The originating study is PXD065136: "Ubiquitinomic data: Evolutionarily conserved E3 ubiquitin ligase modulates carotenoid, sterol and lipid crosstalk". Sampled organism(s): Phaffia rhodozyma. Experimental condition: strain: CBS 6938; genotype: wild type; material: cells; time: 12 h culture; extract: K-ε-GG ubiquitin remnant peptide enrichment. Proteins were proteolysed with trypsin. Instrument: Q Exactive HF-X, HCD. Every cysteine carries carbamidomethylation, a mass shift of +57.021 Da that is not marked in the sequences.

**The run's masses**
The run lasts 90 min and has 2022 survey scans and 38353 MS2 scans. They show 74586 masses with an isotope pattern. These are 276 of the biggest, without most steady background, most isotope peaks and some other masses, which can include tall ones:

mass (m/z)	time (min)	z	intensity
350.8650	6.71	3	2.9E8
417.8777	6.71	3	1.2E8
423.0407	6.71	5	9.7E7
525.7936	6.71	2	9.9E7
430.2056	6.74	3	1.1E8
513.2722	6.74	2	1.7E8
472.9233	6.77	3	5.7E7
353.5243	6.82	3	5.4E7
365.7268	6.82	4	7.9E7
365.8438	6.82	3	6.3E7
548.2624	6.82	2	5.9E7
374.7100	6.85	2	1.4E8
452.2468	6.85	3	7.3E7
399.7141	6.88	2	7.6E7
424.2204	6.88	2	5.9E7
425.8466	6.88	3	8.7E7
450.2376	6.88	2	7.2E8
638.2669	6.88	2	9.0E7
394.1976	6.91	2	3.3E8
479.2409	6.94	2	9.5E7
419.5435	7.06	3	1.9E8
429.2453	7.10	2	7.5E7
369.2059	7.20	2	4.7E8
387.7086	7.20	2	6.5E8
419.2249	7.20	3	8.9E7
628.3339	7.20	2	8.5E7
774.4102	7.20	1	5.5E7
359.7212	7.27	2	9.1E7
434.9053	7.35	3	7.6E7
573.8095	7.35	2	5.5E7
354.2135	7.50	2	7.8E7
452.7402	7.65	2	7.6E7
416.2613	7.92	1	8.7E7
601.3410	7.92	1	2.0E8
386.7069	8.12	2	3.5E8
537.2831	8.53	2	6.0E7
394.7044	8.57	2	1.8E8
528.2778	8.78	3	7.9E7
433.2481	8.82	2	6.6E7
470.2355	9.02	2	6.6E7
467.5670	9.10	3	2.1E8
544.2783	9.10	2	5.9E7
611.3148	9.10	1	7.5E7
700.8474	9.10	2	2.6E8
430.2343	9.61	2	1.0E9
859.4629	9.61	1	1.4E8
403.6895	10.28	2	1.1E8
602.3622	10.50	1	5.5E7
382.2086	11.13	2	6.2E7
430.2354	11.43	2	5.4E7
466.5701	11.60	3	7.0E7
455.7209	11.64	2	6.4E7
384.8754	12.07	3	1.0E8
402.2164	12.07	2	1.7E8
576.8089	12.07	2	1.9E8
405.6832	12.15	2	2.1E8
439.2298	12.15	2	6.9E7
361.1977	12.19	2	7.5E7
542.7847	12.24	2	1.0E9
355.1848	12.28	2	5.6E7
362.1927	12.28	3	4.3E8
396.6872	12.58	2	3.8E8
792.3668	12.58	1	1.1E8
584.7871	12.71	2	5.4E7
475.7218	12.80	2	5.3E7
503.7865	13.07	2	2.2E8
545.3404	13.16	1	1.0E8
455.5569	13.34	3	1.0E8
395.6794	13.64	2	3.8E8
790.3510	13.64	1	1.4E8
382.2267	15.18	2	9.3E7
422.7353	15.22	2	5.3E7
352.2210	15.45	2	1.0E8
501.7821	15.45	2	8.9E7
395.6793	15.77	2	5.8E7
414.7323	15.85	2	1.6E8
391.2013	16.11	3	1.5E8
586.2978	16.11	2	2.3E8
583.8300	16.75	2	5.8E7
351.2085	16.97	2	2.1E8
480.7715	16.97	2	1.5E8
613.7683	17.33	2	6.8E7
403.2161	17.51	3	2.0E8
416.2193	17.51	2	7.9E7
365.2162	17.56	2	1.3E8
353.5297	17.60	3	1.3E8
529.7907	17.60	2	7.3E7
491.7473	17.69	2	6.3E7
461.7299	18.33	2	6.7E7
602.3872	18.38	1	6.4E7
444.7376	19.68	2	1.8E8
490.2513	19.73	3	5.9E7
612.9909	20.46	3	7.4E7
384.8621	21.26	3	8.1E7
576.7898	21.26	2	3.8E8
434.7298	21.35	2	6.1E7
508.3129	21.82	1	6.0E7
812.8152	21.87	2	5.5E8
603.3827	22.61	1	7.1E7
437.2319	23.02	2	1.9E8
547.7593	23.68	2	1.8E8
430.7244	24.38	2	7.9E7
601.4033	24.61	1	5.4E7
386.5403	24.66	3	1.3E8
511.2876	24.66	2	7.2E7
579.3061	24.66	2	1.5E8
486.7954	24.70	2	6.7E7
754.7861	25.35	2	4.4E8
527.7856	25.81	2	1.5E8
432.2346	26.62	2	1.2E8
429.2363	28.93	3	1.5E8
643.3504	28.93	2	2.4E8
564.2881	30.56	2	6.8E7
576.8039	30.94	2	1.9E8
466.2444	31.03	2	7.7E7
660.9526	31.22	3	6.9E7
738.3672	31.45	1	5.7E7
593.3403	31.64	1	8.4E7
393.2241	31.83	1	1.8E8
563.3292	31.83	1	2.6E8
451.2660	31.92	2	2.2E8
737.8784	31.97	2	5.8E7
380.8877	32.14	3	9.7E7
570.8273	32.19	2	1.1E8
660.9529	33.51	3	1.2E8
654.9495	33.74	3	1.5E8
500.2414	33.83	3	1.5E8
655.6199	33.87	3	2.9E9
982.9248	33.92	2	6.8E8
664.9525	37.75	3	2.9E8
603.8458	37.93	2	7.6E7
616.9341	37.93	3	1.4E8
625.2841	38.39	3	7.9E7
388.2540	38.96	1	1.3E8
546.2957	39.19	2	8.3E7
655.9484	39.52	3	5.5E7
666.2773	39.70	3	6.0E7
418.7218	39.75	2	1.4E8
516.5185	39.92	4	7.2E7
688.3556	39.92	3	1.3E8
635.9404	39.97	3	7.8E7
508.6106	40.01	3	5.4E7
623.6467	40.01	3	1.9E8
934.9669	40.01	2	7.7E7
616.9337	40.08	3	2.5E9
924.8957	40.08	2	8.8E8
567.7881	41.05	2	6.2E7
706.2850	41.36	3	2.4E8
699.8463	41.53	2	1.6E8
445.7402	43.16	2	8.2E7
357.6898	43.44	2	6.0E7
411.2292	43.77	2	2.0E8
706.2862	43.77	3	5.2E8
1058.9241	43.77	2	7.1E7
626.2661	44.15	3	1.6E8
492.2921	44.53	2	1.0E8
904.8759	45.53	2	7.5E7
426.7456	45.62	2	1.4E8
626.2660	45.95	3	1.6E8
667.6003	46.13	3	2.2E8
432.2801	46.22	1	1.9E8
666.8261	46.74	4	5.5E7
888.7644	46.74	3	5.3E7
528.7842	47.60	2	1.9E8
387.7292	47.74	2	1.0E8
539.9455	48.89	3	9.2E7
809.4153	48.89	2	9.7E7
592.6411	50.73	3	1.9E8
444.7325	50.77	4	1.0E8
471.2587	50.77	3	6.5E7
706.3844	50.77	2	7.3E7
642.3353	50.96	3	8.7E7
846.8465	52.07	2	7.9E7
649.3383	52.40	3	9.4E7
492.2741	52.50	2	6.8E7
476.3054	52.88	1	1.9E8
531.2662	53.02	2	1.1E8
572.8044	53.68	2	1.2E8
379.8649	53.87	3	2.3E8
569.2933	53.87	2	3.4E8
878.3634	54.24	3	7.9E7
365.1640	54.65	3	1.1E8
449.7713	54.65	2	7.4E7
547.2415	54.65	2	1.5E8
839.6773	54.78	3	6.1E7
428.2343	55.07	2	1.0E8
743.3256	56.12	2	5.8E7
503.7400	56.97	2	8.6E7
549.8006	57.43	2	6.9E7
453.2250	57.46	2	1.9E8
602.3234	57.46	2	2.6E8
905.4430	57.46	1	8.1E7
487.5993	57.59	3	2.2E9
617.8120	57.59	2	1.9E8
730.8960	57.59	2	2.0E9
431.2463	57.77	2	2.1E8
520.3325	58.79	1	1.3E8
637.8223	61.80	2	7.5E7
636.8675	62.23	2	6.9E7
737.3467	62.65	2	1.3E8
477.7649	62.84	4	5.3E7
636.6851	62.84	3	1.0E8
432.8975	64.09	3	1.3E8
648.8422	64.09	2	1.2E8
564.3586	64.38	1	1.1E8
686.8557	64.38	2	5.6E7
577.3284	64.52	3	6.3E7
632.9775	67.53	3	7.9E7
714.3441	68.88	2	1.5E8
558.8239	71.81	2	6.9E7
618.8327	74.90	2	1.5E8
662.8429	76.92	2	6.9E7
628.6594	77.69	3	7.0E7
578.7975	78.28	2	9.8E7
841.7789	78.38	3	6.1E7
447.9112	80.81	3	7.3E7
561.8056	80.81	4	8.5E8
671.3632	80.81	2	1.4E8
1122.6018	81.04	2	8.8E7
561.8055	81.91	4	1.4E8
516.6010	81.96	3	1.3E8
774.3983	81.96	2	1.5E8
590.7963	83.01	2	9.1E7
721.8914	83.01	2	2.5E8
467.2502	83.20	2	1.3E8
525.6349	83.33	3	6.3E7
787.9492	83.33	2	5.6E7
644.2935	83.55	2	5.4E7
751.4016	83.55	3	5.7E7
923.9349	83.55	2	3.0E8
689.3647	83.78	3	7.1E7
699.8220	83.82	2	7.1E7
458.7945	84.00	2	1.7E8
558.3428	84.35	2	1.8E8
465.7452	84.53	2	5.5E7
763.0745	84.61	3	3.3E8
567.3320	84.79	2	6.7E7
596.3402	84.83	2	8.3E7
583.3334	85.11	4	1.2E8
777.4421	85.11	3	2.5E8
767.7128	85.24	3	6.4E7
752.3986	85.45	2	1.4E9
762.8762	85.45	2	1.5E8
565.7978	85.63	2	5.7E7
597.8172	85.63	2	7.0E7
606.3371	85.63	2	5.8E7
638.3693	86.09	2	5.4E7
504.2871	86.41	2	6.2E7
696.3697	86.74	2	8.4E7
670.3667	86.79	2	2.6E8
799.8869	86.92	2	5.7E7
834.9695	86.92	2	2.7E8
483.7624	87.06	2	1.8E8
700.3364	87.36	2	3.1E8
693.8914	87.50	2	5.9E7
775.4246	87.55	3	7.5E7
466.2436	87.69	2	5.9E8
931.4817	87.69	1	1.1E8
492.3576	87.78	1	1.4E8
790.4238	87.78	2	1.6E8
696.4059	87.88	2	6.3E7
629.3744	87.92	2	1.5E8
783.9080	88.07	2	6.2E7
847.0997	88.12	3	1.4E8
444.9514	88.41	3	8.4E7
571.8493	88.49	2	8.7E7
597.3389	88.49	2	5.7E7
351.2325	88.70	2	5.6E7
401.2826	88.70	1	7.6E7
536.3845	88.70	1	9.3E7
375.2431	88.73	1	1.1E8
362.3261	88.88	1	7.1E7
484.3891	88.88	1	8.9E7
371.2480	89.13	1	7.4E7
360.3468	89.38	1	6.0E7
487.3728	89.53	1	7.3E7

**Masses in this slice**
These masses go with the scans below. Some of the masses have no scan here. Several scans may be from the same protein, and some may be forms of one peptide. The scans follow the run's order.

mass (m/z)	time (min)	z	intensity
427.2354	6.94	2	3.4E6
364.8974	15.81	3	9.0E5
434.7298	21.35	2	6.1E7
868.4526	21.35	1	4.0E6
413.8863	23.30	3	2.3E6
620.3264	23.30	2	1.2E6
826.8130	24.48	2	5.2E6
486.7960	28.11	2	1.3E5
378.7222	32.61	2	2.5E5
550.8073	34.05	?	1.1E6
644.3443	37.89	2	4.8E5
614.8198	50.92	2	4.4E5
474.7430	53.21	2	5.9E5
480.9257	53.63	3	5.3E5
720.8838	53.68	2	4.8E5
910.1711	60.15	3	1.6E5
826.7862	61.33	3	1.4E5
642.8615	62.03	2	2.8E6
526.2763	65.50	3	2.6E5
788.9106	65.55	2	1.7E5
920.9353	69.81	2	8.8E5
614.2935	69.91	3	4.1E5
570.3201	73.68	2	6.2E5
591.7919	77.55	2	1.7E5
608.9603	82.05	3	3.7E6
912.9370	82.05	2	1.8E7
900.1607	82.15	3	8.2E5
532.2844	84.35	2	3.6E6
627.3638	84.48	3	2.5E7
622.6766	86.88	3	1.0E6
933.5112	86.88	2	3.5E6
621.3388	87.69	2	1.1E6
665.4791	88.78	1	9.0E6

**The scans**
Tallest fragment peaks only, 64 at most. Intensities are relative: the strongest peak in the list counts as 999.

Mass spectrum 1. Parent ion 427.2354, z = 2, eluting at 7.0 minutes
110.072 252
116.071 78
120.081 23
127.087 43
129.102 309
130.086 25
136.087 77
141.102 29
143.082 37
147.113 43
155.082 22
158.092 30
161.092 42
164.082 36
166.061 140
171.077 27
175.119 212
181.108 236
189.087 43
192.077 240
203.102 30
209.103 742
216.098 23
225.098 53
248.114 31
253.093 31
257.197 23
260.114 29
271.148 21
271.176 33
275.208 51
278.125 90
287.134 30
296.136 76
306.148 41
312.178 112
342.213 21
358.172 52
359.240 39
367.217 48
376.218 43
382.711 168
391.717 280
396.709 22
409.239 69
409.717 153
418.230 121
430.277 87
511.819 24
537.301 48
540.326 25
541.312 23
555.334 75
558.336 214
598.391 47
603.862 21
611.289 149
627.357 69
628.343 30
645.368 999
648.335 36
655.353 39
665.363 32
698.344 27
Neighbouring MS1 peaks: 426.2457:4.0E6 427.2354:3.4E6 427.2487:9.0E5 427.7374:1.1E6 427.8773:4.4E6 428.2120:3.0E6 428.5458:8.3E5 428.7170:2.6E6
Rank 1: AHSQAAIR (confidence 99%)
Interpreted peaks: [(110.072, "immonium H"), (143.082, "internal AA"), (158.092, "y_1-NH3"), (175.119, "y_1"), (181.108, "a_2"), (209.103, "b_2"), (216.098, "internal SQ"), (225.098, "internal HS"), (271.176, "y_2-NH3"), (278.125, "b_3-H2O"), (287.134, "internal SQA"), (296.136, "b_3"), (342.213, "y_3-NH3"), (358.172, "internal SQAA"), (359.240, "y_3"), (382.711, "y_7-H2O^2"), (391.717, "y_7^2"), (418.230, "parent-H2O^2"), (430.277, "y_4"), (541.312, "y_5-NH3"), (558.336, "y_5"), (627.357, "y_6-H2O"), (628.343, "y_6-NH3"), (645.368, "y_6")]

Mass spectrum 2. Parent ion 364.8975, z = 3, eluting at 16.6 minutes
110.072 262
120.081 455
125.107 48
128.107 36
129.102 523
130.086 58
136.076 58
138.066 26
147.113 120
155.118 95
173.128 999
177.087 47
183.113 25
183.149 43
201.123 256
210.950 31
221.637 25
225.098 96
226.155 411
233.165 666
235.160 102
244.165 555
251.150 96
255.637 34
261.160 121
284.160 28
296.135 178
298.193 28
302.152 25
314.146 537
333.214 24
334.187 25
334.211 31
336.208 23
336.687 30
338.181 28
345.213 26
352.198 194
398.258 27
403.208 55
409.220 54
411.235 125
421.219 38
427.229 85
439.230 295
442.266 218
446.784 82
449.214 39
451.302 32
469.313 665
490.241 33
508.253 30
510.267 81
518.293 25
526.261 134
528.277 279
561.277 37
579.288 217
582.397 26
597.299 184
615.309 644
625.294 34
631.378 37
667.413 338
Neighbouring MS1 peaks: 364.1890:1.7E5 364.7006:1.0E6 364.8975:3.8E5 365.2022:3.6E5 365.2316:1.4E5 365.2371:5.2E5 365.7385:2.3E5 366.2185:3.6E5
Rank 1: SLPKPKPPTK (confidence 98%)
Interpreted peaks: [(129.102, "y_1-H2O"), (130.086, "y_1-NH3"), (147.113, "y_1"), (173.128, "a_2"), (183.113, "b_2-H2O"), (201.123, "b_2"), (221.637, "y_4^2"), (298.193, "y_8^3"), (334.211, "y_6^2"), (345.213, "y_3"), (398.258, "y_7^2"), (442.266, "y_4"), (446.784, "y_8^2"), (451.302, "internal PKPK"), (667.413, "y_6")]

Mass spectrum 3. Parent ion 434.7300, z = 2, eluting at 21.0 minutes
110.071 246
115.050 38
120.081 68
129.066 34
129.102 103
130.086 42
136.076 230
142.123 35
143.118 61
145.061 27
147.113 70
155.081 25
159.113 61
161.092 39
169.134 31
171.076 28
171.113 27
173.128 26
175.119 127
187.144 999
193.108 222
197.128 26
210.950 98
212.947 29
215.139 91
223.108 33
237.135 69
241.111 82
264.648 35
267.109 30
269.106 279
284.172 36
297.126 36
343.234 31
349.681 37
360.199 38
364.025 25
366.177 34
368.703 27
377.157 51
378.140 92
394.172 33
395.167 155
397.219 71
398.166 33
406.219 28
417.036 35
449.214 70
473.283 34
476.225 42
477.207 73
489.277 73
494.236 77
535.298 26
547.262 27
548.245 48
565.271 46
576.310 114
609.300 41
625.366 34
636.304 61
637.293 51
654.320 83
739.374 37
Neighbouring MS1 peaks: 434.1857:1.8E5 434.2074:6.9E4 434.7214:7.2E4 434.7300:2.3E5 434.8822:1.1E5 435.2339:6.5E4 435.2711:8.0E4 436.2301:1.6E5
Rank 1: GGEDLLHK (confidence 90%)
Interpreted peaks: [(110.071, "immonium H"), (115.050, "b_2"), (129.102, "y_1-H2O"), (130.086, "y_1-NH3"), (147.113, "y_1"), (284.172, "y_2"), (368.703, "y_6-H2O^2"), (406.219, "y_7^2"), (625.366, "y_5")]

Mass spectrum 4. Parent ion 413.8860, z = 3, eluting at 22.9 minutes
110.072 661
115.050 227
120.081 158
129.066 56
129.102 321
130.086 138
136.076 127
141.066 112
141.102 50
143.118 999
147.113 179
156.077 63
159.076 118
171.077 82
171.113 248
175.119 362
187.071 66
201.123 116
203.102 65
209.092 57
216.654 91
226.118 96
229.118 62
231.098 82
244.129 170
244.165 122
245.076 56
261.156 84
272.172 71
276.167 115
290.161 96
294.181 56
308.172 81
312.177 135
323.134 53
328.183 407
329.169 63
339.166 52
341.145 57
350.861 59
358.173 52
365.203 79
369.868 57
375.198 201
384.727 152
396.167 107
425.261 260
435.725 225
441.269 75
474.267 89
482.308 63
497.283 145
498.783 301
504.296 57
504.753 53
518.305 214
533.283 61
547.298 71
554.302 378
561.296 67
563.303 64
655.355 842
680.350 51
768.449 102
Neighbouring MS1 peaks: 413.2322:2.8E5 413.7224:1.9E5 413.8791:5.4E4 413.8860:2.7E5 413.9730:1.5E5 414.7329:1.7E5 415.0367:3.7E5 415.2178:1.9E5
Rank 1: GGEDLLHK[+114.0429]TR (confidence 99%)
Interpreted peaks: [(110.072, "immonium H"), (115.050, "b_2"), (175.119, "y_1"), (276.167, "y_2"), (328.183, "y_4^2"), (384.727, "y_5^2"), (441.269, "y_6^2"), (498.783, "y_7^2"), (518.305, "y_3"), (554.302, "y_8-H2O^2"), (563.303, "y_8^2"), (768.449, "y_5")]

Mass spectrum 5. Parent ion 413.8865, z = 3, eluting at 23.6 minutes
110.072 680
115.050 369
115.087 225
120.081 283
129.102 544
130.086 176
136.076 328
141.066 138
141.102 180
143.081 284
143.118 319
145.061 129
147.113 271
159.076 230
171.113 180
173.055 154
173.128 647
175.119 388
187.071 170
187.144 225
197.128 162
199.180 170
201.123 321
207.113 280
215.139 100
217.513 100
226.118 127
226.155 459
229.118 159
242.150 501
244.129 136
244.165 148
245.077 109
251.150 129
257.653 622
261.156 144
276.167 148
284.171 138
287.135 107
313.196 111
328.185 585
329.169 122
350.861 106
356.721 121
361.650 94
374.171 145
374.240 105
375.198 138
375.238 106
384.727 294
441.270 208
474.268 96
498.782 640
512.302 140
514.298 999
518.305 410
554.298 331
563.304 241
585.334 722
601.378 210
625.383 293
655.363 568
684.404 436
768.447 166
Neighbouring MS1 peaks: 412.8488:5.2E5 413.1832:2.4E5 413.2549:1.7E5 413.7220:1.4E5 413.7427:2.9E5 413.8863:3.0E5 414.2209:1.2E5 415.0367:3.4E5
Same precursor as scan 4. Recurring here: that scan's y_2, y_3, y_4^2, y_5, y_5^2, y_6^2, y_7^2 and y_8^2.
Rank 1: GGEDLLHK[+114.0429]TR (confidence 99%)
Interpreted peaks: [(110.072, "immonium H"), (115.050, "b_2"), (175.119, "y_1"), (276.167, "y_2"), (328.185, "y_4^2"), (384.727, "y_5^2"), (441.270, "y_6^2"), (498.782, "y_7^2"), (518.305, "y_3"), (554.298, "y_8-H2O^2"), (563.304, "y_8^2"), (655.363, "y_4"), (768.447, "y_5")]

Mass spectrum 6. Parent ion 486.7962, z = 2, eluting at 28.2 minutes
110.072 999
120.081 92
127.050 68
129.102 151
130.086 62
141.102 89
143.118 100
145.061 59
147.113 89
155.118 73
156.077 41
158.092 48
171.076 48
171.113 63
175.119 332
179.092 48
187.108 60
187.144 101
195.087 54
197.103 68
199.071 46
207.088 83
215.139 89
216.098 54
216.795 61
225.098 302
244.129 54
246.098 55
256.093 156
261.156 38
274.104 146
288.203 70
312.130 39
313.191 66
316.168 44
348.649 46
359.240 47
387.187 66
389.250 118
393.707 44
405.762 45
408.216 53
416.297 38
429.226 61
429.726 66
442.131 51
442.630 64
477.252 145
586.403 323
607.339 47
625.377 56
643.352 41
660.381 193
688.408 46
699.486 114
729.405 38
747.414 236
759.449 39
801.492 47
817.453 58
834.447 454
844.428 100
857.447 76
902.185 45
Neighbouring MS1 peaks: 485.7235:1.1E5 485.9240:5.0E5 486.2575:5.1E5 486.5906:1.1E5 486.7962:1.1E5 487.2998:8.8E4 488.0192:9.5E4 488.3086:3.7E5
Rank 1: GSEIVALRK (confidence 99%)
Interpreted peaks: [(127.050, "b_2-H2O"), (129.102, "y_1-H2O"), (130.086, "y_1-NH3"), (145.061, "b_2"), (147.113, "y_1"), (256.093, "b_3-H2O"), (274.104, "b_3"), (387.187, "b_4"), (405.762, "y_7-H2O^2"), (416.297, "y_3"), (586.403, "y_5"), (699.486, "y_6")]

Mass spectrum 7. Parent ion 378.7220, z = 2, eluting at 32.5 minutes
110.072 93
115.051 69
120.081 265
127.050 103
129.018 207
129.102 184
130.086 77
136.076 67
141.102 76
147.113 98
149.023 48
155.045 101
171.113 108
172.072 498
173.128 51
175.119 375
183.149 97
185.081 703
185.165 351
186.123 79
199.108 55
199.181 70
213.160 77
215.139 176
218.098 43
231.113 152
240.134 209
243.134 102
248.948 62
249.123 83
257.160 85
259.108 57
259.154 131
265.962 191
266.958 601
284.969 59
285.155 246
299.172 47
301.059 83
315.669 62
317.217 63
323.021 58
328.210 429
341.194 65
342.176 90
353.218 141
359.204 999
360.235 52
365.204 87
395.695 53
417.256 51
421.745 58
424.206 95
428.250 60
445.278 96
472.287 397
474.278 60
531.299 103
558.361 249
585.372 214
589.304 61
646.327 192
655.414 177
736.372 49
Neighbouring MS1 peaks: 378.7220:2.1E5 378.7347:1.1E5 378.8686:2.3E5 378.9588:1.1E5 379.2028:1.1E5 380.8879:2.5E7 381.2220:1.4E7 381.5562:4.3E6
Rank 1: GNLLPSR (confidence 40%)
Interpreted peaks: [(155.045, "b_2-NH3"), (172.072, "b_2"), (175.119, "y_1"), (257.160, "a_3"), (285.155, "b_3"), (341.194, "y_3-H2O"), (342.176, "y_3-NH3"), (359.204, "y_3"), (472.287, "y_4"), (585.372, "y_5")]

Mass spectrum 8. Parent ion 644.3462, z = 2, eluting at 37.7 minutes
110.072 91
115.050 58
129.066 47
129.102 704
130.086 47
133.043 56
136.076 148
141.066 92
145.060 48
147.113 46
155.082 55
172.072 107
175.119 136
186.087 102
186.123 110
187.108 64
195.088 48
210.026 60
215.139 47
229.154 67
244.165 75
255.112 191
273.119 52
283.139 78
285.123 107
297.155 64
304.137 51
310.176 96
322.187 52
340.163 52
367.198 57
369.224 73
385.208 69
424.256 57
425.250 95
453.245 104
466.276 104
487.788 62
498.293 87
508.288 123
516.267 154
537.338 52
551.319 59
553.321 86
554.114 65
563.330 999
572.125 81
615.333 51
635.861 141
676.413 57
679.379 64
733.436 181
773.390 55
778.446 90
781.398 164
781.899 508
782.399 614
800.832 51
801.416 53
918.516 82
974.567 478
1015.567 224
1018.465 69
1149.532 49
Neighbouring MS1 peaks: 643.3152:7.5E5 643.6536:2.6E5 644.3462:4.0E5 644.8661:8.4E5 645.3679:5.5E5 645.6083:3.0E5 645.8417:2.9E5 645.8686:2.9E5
Rank 1: GNTPGQGLPPPPR (confidence 99%)
Interpreted peaks: [(172.072, "b_2"), (175.119, "y_1"), (273.119, "b_3"), (283.139, "internal PGQ"), (340.163, "internal PGQG"), (369.224, "y_3"), (453.245, "internal PGQGL"), (466.276, "y_4"), (508.288, "y_10^2"), (563.330, "y_5"), (676.413, "y_6"), (733.436, "y_7"), (918.516, "y_9"), (1015.567, "y_10")]

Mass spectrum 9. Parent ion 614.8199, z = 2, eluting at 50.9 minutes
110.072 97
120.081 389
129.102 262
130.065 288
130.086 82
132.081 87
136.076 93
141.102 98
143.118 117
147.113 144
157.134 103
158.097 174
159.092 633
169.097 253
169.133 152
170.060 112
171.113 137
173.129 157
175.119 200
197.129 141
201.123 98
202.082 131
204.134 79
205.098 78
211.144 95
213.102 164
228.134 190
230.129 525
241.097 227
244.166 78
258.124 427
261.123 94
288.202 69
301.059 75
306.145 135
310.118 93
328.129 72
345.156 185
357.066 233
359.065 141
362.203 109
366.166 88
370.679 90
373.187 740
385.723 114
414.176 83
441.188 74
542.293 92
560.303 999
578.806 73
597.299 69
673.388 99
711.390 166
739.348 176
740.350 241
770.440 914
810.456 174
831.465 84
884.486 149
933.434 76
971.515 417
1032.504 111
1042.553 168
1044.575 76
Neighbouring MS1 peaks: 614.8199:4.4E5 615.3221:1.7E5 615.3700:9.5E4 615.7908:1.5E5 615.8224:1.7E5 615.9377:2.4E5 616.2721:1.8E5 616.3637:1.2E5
Rank 1: WASNPLPTSAGK (confidence 99%)
Interpreted peaks: [(129.102, "y_1-H2O"), (130.086, "y_1-NH3"), (147.113, "y_1"), (159.092, "immonium W"), (202.082, "internal SN"), (204.134, "y_2"), (211.144, "internal PL"), (230.129, "a_2"), (258.124, "b_2"), (345.156, "b_3"), (362.203, "y_4"), (385.723, "y_8^2"), (441.188, "b_4-H2O"), (542.293, "y_6-H2O"), (560.303, "y_6"), (673.388, "y_7"), (770.440, "y_8"), (884.486, "y_9"), (971.515, "y_10"), (1042.553, "y_11")]

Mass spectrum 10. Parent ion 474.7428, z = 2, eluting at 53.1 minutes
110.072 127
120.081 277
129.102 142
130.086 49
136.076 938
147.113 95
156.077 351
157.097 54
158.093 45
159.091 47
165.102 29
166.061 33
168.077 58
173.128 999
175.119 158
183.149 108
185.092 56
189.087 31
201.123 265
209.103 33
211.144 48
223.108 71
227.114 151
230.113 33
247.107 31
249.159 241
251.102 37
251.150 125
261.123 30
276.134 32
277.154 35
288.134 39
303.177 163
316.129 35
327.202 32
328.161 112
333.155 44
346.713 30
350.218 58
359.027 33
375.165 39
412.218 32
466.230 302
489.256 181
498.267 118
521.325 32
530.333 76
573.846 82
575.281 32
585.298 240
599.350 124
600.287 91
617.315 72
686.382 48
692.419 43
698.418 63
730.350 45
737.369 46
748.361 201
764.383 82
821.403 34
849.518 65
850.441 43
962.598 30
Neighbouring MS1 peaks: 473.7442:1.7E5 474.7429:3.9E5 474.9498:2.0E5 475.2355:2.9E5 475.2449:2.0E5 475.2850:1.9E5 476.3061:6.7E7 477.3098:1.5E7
Rank 1: SLYSGLTAH (confidence 99%)
Interpreted peaks: [(110.072, "immonium H"), (136.076, "immonium Y"), (156.077, "y_1"), (173.128, "a_2"), (201.123, "b_2"), (209.103, "y_2-H2O"), (223.108, "internal YS-CO"), (227.114, "y_2"), (249.159, "internal LY-CO"), (251.102, "internal YS"), (277.154, "internal LY"), (328.161, "y_3"), (466.230, "parent-NH3^2"), (498.267, "y_5"), (585.298, "y_6"), (730.350, "y_7-H2O"), (748.361, "y_7")]

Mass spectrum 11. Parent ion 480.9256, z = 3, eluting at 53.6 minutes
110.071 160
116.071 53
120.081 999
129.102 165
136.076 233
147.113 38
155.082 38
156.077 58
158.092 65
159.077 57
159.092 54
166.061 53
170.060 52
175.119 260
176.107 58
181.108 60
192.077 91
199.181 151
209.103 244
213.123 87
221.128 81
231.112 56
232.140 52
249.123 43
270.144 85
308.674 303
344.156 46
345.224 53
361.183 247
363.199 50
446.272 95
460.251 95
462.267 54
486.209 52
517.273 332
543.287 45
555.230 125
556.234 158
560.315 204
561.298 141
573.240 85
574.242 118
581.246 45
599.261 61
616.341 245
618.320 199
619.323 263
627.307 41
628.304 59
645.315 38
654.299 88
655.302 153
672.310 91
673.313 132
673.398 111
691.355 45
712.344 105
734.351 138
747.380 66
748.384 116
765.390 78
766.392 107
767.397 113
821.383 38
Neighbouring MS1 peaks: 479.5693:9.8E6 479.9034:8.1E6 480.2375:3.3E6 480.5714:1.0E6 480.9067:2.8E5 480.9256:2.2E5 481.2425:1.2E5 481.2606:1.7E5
Rank 1: TCHTVLLPGVTSR (confidence 99%)
Interpreted peaks: [(110.071, "immonium H"), (158.092, "y_1-NH3"), (175.119, "y_1"), (308.674, "y_6^2"), (363.199, "y_3"), (462.267, "y_4"), (581.246, "b_5-H2O"), (599.261, "b_5"), (616.341, "y_6"), (712.344, "b_6")]
Probably mixed in: AHGGYSVFTGVGER, 3+, precursor 479.57. Ions: b_2 209.103, y_3 361.183, y_4 460.251, b_5 486.209, y_5 517.273, b_6 573.240, y_6 618.320, b_7 672.310, y_7 765.390

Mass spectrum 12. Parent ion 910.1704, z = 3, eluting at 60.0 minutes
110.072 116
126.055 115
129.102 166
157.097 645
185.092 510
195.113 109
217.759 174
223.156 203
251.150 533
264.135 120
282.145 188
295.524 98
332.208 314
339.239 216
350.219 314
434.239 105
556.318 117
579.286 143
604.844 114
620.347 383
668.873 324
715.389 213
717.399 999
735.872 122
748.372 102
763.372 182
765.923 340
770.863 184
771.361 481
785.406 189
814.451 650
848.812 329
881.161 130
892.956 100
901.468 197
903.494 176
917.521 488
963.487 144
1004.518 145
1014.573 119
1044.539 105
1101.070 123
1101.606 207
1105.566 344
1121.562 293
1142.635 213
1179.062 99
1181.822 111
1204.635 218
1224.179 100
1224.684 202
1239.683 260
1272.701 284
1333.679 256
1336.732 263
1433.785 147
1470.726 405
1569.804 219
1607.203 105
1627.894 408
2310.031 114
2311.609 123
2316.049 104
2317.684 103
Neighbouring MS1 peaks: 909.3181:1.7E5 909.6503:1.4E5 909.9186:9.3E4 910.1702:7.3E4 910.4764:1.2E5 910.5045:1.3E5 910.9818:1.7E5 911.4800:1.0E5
Rank 1: SPPPAANQPLKPPPPPPAAPATPPAPPR (confidence 90%)
Interpreted peaks: [(157.097, "a_2"), (185.092, "b_2"), (195.113, "internal PP"), (264.135, "b_3-H2O"), (282.145, "b_3"), (339.239, "internal PLK"), (434.239, "internal PPPAA"), (579.286, "internal PPAANQ"), (620.347, "y_13^2"), (668.873, "y_14^2"), (717.399, "y_15^2"), (763.372, "b_8"), (765.923, "y_16^2"), (814.451, "y_17^2"), (848.812, "y_26^3"), (881.161, "y_27^3"), (903.494, "y_9"), (1101.606, "b_11"), (1142.635, "y_12"), (1224.179, "y_25^2"), (1224.684, "y_25^2+i"), (1239.683, "y_13"), (1272.701, "y_26^2"), (1336.732, "y_14"), (1433.785, "y_15"), (1627.894, "y_17")]

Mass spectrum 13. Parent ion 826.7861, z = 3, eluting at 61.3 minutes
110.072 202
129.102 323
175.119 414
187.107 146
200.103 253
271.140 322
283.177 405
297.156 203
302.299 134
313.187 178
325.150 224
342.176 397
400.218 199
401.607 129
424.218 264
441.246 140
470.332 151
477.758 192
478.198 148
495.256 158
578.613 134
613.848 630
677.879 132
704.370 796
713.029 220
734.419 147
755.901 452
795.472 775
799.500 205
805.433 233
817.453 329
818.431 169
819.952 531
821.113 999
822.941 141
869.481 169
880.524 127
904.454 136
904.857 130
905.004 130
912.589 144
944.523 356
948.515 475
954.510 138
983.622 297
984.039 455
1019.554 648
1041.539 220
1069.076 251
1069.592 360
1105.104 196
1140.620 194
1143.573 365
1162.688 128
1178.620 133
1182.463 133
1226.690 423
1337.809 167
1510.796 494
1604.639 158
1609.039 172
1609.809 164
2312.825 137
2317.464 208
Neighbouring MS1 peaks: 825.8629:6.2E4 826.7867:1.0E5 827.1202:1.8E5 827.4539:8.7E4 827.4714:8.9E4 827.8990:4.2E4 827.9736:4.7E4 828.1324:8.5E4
Rank 1: QAAAVAASAVKPTASLSHLGAATSAAR (confidence 99%)
Interpreted peaks: [(110.072, "immonium H"), (175.119, "y_1"), (200.103, "b_2"), (271.140, "b_3"), (313.187, "internal AAAV"), (325.150, "b_4-NH3"), (342.176, "b_4"), (400.218, "y_9-H2O^2"), (424.218, "b_5-NH3"), (441.246, "b_5"), (477.758, "y_10^2"), (495.256, "b_6-NH3"), (704.370, "y_8"), (755.901, "y_16^2"), (817.453, "y_9"), (819.952, "y_17^2"), (821.113, "parent-NH3^3"), (822.941, "b_18-NH3^2"), (869.481, "y_18^2"), (905.004, "y_19^2"), (948.515, "y_20^2"), (954.510, "y_10"), (984.039, "y_21^2"), (1019.554, "y_22^2"), (1041.539, "y_11"), (1069.076, "y_23^2"), (1510.796, "y_16")]

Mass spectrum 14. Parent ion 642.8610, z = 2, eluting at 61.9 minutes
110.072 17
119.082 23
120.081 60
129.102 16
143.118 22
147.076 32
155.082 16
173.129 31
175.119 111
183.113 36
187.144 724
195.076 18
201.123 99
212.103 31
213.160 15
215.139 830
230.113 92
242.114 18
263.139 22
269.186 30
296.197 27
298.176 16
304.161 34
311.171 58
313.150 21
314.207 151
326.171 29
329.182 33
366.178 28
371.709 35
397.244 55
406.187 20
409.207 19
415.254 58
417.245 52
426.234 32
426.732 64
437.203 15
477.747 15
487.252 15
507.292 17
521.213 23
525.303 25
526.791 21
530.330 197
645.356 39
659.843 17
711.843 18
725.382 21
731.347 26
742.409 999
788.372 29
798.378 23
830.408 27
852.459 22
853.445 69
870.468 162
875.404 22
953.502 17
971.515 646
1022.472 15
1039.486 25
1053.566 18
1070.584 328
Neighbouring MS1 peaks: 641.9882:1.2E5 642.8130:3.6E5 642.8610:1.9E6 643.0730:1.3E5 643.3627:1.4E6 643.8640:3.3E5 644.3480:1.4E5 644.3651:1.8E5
Rank 1: TLVTQPDIIER (confidence 99%)
Interpreted peaks: [(173.129, "internal VT-CO"), (175.119, "y_1"), (183.113, "internal VT-H2O"), (187.144, "a_2"), (201.123, "internal VT"), (212.103, "internal TQ-H2O"), (213.160, "internal LV"), (215.139, "b_2"), (230.113, "internal TQ"), (296.197, "b_3-H2O"), (304.161, "y_2"), (311.171, "internal VTQ-H2O"), (314.207, "b_3"), (326.171, "internal PDI"), (329.182, "internal VTQ"), (371.709, "y_6^2"), (397.244, "b_4-H2O"), (415.254, "b_4"), (417.245, "y_3"), (426.234, "internal VTQP"), (426.732, "y_7-H2O^2"), (477.747, "y_8-NH3^2"), (525.303, "b_5-H2O"), (526.791, "y_9-H2O^2"), (530.330, "y_4"), (645.356, "y_5"), (725.382, "y_6-NH3"), (742.409, "y_6"), (852.459, "y_7-H2O"), (853.445, "y_7-NH3"), (870.468, "y_7"), (953.502, "y_8-H2O"), (971.515, "y_8"), (1053.566, "y_9-NH3"), (1070.584, "y_9")]

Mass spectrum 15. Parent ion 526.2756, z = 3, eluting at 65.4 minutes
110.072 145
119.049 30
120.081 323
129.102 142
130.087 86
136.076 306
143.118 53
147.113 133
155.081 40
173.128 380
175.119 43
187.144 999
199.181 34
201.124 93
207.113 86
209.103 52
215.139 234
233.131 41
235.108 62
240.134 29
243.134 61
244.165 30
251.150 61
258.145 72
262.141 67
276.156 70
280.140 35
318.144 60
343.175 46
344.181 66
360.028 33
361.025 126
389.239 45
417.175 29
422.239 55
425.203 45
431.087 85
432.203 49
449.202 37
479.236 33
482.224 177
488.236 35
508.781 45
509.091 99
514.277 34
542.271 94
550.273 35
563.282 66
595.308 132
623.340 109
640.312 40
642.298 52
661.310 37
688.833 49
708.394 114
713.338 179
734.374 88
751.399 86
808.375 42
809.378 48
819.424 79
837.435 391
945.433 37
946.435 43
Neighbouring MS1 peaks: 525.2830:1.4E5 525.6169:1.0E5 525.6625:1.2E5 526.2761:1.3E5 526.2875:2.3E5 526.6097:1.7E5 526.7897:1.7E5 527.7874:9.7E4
Rank 1: YAAHAQALQSFIEK (confidence 99%)
Interpreted peaks: [(110.072, "immonium H"), (120.081, "immonium F"), (129.102, "y_1-H2O"), (130.087, "y_1-NH3"), (136.076, "immonium Y"), (147.113, "y_1"), (207.113, "a_2"), (235.108, "b_2"), (258.145, "y_2-H2O"), (276.156, "y_2"), (280.140, "internal AAH"), (389.239, "y_3"), (623.340, "y_5"), (642.298, "b_6"), (713.338, "b_7"), (734.374, "y_6-NH3"), (751.399, "y_6")]

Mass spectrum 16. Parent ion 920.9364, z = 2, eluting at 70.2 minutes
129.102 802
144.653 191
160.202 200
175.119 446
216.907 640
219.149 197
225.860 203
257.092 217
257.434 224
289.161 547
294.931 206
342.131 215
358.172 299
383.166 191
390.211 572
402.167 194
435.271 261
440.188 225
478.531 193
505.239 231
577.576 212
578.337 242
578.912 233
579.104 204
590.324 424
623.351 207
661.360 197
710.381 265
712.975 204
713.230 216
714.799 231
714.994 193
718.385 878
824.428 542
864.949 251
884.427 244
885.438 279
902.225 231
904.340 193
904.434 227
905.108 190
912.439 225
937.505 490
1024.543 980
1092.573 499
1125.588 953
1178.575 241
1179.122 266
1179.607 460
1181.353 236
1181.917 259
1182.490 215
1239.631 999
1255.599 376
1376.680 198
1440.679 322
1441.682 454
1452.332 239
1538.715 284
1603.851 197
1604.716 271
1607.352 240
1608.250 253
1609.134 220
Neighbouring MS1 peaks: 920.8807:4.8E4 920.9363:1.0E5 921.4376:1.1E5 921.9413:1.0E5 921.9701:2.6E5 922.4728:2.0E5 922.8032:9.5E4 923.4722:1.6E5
Rank 1: GGAGSAGGM[+15.9949]SGLGFGASLTGGR (confidence 90%)
Interpreted peaks: [(175.119, "y_1"), (289.161, "y_3"), (383.166, "b_6-H2O"), (390.211, "y_4"), (440.188, "b_7-H2O"), (590.324, "y_6"), (661.360, "y_7"), (718.385, "y_8"), (1092.573, "y_12"), (1179.607, "y_13"), (1376.680, "y_16-CH4SO"), (1440.679, "y_16"), (1441.682, "y_16+i")]

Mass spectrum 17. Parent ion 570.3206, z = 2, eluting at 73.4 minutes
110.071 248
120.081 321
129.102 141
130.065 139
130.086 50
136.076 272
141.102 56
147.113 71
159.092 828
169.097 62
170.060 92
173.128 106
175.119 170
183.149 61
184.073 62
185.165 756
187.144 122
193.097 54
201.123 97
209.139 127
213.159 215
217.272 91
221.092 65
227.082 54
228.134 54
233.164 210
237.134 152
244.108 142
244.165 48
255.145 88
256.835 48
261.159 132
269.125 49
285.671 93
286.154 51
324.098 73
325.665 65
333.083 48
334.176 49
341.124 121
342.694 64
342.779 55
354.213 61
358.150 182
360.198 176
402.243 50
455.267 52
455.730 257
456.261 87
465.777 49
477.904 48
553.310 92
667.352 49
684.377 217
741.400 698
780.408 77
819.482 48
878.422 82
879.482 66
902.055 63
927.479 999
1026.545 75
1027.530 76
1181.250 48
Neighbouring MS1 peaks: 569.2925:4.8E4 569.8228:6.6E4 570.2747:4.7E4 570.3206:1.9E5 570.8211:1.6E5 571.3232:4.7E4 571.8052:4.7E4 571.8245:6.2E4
Rank 1: LVWGNPIANR (confidence 99%)
Interpreted peaks: [(159.092, "immonium W"), (175.119, "y_1"), (185.165, "a_2"), (213.159, "b_2"), (244.108, "internal WG"), (269.125, "internal GNP"), (285.671, "y_5^2"), (286.154, "internal VW"), (334.176, "y_6-NH3^2"), (342.694, "y_6^2"), (358.150, "internal WGN"), (360.198, "y_3"), (455.730, "y_8-NH3^2"), (456.261, "b_4"), (553.310, "y_5-NH3"), (667.352, "b_6"), (684.377, "y_6"), (741.400, "y_7"), (927.479, "y_8"), (1026.545, "y_9")]

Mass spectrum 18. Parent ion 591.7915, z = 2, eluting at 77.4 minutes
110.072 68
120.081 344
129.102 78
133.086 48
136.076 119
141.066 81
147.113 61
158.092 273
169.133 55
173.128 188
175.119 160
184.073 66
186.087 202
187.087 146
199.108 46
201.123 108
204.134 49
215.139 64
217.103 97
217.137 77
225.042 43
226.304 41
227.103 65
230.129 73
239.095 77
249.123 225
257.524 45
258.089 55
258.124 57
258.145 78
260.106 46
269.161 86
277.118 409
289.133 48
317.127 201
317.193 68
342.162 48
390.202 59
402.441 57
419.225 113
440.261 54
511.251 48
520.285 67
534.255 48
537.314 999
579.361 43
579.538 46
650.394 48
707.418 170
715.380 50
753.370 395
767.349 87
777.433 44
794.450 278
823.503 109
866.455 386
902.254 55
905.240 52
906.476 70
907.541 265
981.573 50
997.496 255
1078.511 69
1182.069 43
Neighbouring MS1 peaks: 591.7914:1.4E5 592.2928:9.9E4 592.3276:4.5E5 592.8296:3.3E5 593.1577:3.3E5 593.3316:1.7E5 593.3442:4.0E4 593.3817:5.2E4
Rank 1: NAMLCYLAAR (confidence 99%)
Interpreted peaks: [(136.076, "immonium Y"), (158.092, "a_2"), (175.119, "y_1"), (186.087, "b_2"), (289.133, "a_3"), (317.127, "b_3"), (317.193, "y_3"), (419.225, "internal YLAA"), (753.370, "y_6"), (866.455, "y_7"), (997.496, "y_8")]

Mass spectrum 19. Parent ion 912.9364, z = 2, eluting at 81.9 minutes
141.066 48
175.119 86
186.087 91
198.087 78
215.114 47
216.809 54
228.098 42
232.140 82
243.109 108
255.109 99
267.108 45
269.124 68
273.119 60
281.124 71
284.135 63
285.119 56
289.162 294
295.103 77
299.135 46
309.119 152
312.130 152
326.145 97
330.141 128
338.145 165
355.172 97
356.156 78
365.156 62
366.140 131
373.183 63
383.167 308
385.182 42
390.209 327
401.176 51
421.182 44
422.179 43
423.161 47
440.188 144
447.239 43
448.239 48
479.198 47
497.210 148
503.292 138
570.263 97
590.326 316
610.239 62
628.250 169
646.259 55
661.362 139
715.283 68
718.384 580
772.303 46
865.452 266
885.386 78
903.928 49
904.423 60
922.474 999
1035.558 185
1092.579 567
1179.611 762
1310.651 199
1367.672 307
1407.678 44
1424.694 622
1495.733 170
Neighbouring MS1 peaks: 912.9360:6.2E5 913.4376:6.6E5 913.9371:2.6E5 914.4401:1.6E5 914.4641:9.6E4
Compared with scan 16, the neutral mass is about 16.00 Da lighter. The peaks in common include scan 16's y_1, y_3, y_4, y_6, y_7, y_8, y_12 and y_13. Shifted by that mass: that scan's y_16 to 1424.694.
Rank 1: GGAGSAGGMSGLGFGASLTGGR (confidence 99%)
Interpreted peaks: [(175.119, "y_1"), (186.087, "b_3"), (215.114, "y_2-NH3"), (232.140, "y_2"), (243.109, "b_4"), (273.119, "internal GAGS"), (289.162, "y_3"), (312.130, "b_5-H2O"), (330.141, "b_5"), (373.183, "y_4-NH3"), (383.167, "b_6-H2O"), (390.209, "y_4"), (401.176, "b_6"), (440.188, "b_7-H2O"), (497.210, "b_8-H2O"), (503.292, "y_5"), (590.326, "y_6"), (628.250, "b_9-H2O"), (646.259, "b_9"), (661.362, "y_7"), (715.283, "b_10-H2O"), (718.384, "y_8"), (772.303, "b_11-H2O"), (865.452, "y_9"), (885.386, "b_12-H2O"), (903.928, "parent-H2O^2"), (904.423, "parent-NH3^2"), (922.474, "y_10"), (1035.558, "y_11"), (1092.579, "y_12"), (1179.611, "y_13"), (1310.651, "y_14"), (1367.672, "y_15"), (1407.678, "y_16-NH3"), (1424.694, "y_16"), (1495.733, "y_17")]

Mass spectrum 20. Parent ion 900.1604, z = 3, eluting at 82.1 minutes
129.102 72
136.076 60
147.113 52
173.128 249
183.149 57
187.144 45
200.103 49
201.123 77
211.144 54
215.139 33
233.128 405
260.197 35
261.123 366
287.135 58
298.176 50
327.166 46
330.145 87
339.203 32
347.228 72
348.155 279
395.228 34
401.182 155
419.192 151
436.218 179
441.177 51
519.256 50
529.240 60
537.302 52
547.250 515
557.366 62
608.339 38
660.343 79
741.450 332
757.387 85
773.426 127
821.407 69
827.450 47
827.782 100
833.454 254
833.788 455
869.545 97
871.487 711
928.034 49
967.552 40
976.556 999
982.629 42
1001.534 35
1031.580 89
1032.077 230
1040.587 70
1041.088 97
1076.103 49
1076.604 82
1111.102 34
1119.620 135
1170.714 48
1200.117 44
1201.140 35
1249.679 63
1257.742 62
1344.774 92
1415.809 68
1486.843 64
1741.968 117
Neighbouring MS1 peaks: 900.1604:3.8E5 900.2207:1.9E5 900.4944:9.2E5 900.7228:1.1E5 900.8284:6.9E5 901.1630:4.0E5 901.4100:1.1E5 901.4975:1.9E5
Rank 1: SIPYSAQPLPSAAASSSTLKPSPISLK (confidence 99%)
Interpreted peaks: [(129.102, "y_1-H2O"), (136.076, "immonium Y"), (147.113, "y_1"), (173.128, "a_2"), (183.149, "internal IP-CO"), (187.144, "internal TL-CO"), (200.103, "internal AQ"), (201.123, "b_2"), (211.144, "internal IP"), (215.139, "internal TL"), (233.128, "internal PY-CO"), (260.197, "y_2"), (261.123, "internal PY"), (287.135, "internal SAQ"), (298.176, "b_3"), (327.166, "internal PSAA"), (330.145, "internal PYS-H2O"), (339.203, "internal QPL"), (347.228, "y_3"), (348.155, "internal PYS"), (395.228, "internal PLPS"), (419.192, "internal PYSA"), (537.302, "internal PLPSAA"), (547.250, "internal PYSAQ"), (557.366, "y_5"), (741.450, "y_7"), (833.454, "y_25^3"), (833.788, "y_25^3+i"), (869.545, "y_8"), (871.487, "y_18^2"), (928.034, "y_19^2"), (967.552, "y_20-H2O^2"), (976.556, "y_20^2"), (982.629, "y_9"), (1031.580, "y_21-H2O^2"), (1032.077, "y_21-NH3^2"), (1040.587, "y_21^2"), (1041.088, "y_21^2+i"), (1076.103, "y_22^2"), (1076.604, "y_22^2+i"), (1111.102, "y_23-NH3^2"), (1119.620, "y_23^2"), (1170.714, "y_11"), (1249.679, "y_25^2"), (1257.742, "y_12"), (1344.774, "y_13"), (1415.809, "y_14"), (1486.843, "y_15"), (1741.968, "y_18")]

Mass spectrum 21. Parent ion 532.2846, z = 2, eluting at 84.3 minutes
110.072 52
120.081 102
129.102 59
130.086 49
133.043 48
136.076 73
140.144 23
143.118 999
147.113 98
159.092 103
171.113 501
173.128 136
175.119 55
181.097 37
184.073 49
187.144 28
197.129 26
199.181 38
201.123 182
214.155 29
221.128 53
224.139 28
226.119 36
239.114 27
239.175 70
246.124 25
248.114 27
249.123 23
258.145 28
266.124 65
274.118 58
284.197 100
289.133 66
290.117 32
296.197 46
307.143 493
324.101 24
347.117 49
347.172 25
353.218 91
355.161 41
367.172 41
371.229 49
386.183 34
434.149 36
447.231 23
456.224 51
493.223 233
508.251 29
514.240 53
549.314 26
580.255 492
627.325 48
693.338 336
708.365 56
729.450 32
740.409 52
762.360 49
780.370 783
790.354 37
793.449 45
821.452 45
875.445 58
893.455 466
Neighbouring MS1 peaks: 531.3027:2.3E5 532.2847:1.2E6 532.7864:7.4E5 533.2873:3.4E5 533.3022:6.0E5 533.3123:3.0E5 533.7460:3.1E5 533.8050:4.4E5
Rank 1: GILSLSWCK (confidence 99%)
Interpreted peaks: [(129.102, "y_1-H2O"), (130.086, "y_1-NH3"), (133.043, "immonium C(cam)"), (143.118, "a_2"), (147.113, "y_1"), (159.092, "immonium W"), (171.113, "b_2"), (173.128, "internal LS-CO"), (201.123, "internal LS"), (246.124, "internal SW-CO"), (274.118, "internal SW"), (284.197, "b_3"), (289.133, "y_2-H2O"), (290.117, "y_2-NH3"), (307.143, "y_2"), (347.117, "internal WC"), (347.172, "y_5^2"), (353.218, "b_4-H2O"), (371.229, "b_4"), (434.149, "internal SWC"), (447.231, "y_7^2"), (493.223, "y_3"), (580.255, "y_4"), (693.338, "y_5"), (762.360, "y_6-H2O"), (780.370, "y_6"), (875.445, "y_7-H2O"), (893.455, "y_7")]

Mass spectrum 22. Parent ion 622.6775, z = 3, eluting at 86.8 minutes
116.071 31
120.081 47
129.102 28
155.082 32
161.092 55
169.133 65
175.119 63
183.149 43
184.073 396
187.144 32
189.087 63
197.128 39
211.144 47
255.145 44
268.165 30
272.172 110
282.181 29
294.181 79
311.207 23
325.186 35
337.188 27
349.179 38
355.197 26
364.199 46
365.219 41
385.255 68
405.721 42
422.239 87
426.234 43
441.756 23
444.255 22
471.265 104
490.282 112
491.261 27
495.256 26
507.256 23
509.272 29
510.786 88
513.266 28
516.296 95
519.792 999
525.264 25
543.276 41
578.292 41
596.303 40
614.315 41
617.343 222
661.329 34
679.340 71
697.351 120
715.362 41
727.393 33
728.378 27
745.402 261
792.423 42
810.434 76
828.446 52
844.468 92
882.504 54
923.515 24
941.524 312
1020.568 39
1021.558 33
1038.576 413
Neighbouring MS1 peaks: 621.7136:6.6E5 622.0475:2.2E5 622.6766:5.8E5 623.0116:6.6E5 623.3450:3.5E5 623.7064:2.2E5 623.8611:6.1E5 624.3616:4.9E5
Rank 1: TSSGPLATLPPVQTMLPR (confidence 99%)
Interpreted peaks: [(155.082, "internal GP"), (161.092, "a_2"), (169.133, "internal PV-CO"), (175.119, "y_1"), (183.149, "internal PL-CO"), (189.087, "b_2"), (197.128, "internal PV"), (211.144, "internal PL"), (255.145, "y_2-NH3"), (268.165, "internal GPL"), (272.172, "y_2"), (282.181, "internal PLA"), (294.181, "internal PPV"), (325.186, "internal PVQ"), (355.197, "internal SGPL"), (364.199, "y_6-H2O^2"), (385.255, "y_3"), (422.239, "internal PPVQ"), (426.234, "internal PVQT"), (471.265, "y_8^2"), (510.786, "y_9-H2O^2"), (516.296, "y_4"), (519.792, "y_9^2"), (525.264, "b_6-H2O"), (543.276, "b_6"), (596.303, "b_7-H2O"), (614.315, "b_7"), (617.343, "y_5"), (697.351, "b_8-H2O"), (715.362, "b_8"), (727.393, "y_6-H2O"), (728.378, "y_6-NH3"), (745.402, "y_6"), (810.434, "b_9-H2O"), (828.446, "b_9"), (844.468, "y_7"), (923.515, "y_8-H2O"), (941.524, "y_8"), (1020.568, "y_9-H2O"), (1021.558, "y_9-NH3"), (1038.576, "y_9")]

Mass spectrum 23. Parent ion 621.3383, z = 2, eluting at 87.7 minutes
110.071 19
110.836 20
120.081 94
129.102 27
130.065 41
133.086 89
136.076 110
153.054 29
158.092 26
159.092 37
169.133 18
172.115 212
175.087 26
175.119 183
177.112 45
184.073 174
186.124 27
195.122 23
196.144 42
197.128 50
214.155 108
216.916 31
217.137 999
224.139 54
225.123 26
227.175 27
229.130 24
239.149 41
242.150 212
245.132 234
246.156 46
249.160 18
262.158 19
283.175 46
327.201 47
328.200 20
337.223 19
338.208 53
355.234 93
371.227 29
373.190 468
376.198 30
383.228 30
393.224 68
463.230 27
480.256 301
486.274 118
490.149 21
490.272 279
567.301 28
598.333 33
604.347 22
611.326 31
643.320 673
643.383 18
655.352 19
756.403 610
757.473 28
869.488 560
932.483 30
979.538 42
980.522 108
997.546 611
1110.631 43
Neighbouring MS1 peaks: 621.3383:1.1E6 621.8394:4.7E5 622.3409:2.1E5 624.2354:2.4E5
Rank 1: MIQLLYSFAR (confidence 99%)
Interpreted peaks: [(120.081, "immonium F"), (136.076, "immonium Y"), (158.092, "y_1-NH3"), (175.119, "y_1"), (214.155, "internal IQ-CO"), (217.137, "a_2"), (227.175, "internal LL"), (229.130, "y_2-NH3"), (242.150, "internal IQ"), (245.132, "b_2"), (246.156, "y_2"), (355.234, "internal IQL"), (373.190, "b_3"), (376.198, "y_3-NH3"), (393.224, "y_3"), (463.230, "y_4-NH3"), (480.256, "y_4"), (486.274, "b_4"), (490.272, "y_8-H2O^2"), (643.320, "y_5"), (756.403, "y_6"), (869.488, "y_7"), (979.538, "y_8-H2O"), (980.522, "y_8-NH3"), (997.546, "y_8"), (1110.631, "y_9")]

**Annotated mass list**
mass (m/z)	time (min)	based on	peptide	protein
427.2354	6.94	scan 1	AHSQAAIR	Ribosome biogenesis regulatory protein (A0A0F7SEJ5)
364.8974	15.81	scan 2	SLPKPKPPTK	Ribosome biogenesis regulatory protein (A0A0F7SEJ5)
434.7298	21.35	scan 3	GGEDLLHK	Protein transport protein SEC31 (A0A0F7SQD3)
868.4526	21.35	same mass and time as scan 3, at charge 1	GGEDLLHK	Protein transport protein SEC31 (A0A0F7SQD3)
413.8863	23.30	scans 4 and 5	GGEDLLHK[+114.0429]TR	Protein transport protein SEC31 (A0A0F7SQD3)
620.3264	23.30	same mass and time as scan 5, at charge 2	GGEDLLHK[+114.0429]TR	Protein transport protein SEC31 (A0A0F7SQD3)
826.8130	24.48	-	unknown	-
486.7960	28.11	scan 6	GSEIVALRK	Uncharacterized protein (A0A0F7SSZ4)
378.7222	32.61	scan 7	GNLLPSR (only a guess)	Uncharacterized protein (A0A0F7SSZ4), if the peptide is right
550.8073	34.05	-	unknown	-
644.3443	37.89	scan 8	GNTPGQGLPPPPR	Protein transport protein SEC31 (A0A0F7SQD3)
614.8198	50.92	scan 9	WASNPLPTSAGK	Uncharacterized protein (A0A0F7SSZ4)
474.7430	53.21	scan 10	SLYSGLTAH	Mitochondrial carrier protein-Rim2p/Mrs12p (A0A0F7SRM5)
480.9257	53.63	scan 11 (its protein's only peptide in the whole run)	TCHTVLLPGVTSR	RNAse P, Rpr2/Rpp21 subunit (A0A0F7SSE4) (rests on one peptide)
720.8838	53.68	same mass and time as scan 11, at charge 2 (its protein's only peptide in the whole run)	TCHTVLLPGVTSR	RNAse P, Rpr2/Rpp21 subunit (A0A0F7SSE4) (rests on one peptide)
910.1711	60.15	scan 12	SPPPAANQPLKPPPPPPAAPATPPAPPR	Protein transport protein SEC31 (A0A0F7SQD3)
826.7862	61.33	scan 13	QAAAVAASAVKPTASLSHLGAATSAAR	Mitochondrial carrier protein-Rim2p/Mrs12p (A0A0F7SRM5)
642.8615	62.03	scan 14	TLVTQPDIIER	Protein transport protein SEC31 (A0A0F7SQD3)
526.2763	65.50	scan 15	YAAHAQALQSFIEK	Protein transport protein SEC31 (A0A0F7SQD3)
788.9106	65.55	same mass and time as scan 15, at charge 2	YAAHAQALQSFIEK	Protein transport protein SEC31 (A0A0F7SQD3)
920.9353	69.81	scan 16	GGAGSAGGM[+15.9949]SGLGFGASLTGGR	Protein transport protein SEC31 (A0A0F7SQD3)
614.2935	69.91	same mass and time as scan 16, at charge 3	GGAGSAGGM[+15.9949]SGLGFGASLTGGR	Protein transport protein SEC31 (A0A0F7SQD3)
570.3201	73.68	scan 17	LVWGNPIANR	Protein transport protein SEC31 (A0A0F7SQD3)
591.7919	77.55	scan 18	NAMLCYLAAR	Protein transport protein SEC31 (A0A0F7SQD3)
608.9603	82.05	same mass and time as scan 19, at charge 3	GGAGSAGGMSGLGFGASLTGGR	Protein transport protein SEC31 (A0A0F7SQD3)
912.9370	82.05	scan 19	GGAGSAGGMSGLGFGASLTGGR	Protein transport protein SEC31 (A0A0F7SQD3)
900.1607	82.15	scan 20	SIPYSAQPLPSAAASSSTLKPSPISLK	Mitochondrial carrier protein-Rim2p/Mrs12p (A0A0F7SRM5)
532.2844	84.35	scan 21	GILSLSWCK	Protein transport protein SEC31 (A0A0F7SQD3)
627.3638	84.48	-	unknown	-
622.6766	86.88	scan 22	TSSGPLATLPPVQTMLPR	Ribosome biogenesis regulatory protein (A0A0F7SEJ5)
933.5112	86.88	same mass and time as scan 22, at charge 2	TSSGPLATLPPVQTMLPR	Ribosome biogenesis regulatory protein (A0A0F7SEJ5)
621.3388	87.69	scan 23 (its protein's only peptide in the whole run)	MIQLLYSFAR	Peroxisomal membrane protein MPV17 and related proteins (A0A0F7SF46) (rests on one peptide)
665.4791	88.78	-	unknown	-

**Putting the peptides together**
- Scans 1, 2 and 22: 3 peptides of Ribosome biogenesis regulatory protein (A0A0F7SEJ5, Phaffia rhodozyma). These scans cover residues 9-16, 74-91 and 94-103 of its 342 residues.
- Scans 3, 4, 5, 8, 12, 14, 15, 16, 17, 18, 19 and 21: 10 peptides of Protein transport protein SEC31 (A0A0F7SQD3, Phaffia rhodozyma). These scans cover residues 124-133, 264-285, 334-342, 483-493, 740-749, 838-847, 877-890, 1202-1214 and 1342-1369 of its 1487 residues.
- Scans 6 and 9: 2 peptides of Uncharacterized protein (A0A0F7SSZ4, Phaffia rhodozyma). These scans cover residues 196-207 and 273-281 of its 345 residues. Scan 7 may belong here too.
- Scans 10, 13 and 20: 3 peptides of Mitochondrial carrier protein-Rim2p/Mrs12p (A0A0F7SRM5, Phaffia rhodozyma). These scans cover residues 71-97, 229-255 and 424-432 of its 453 residues.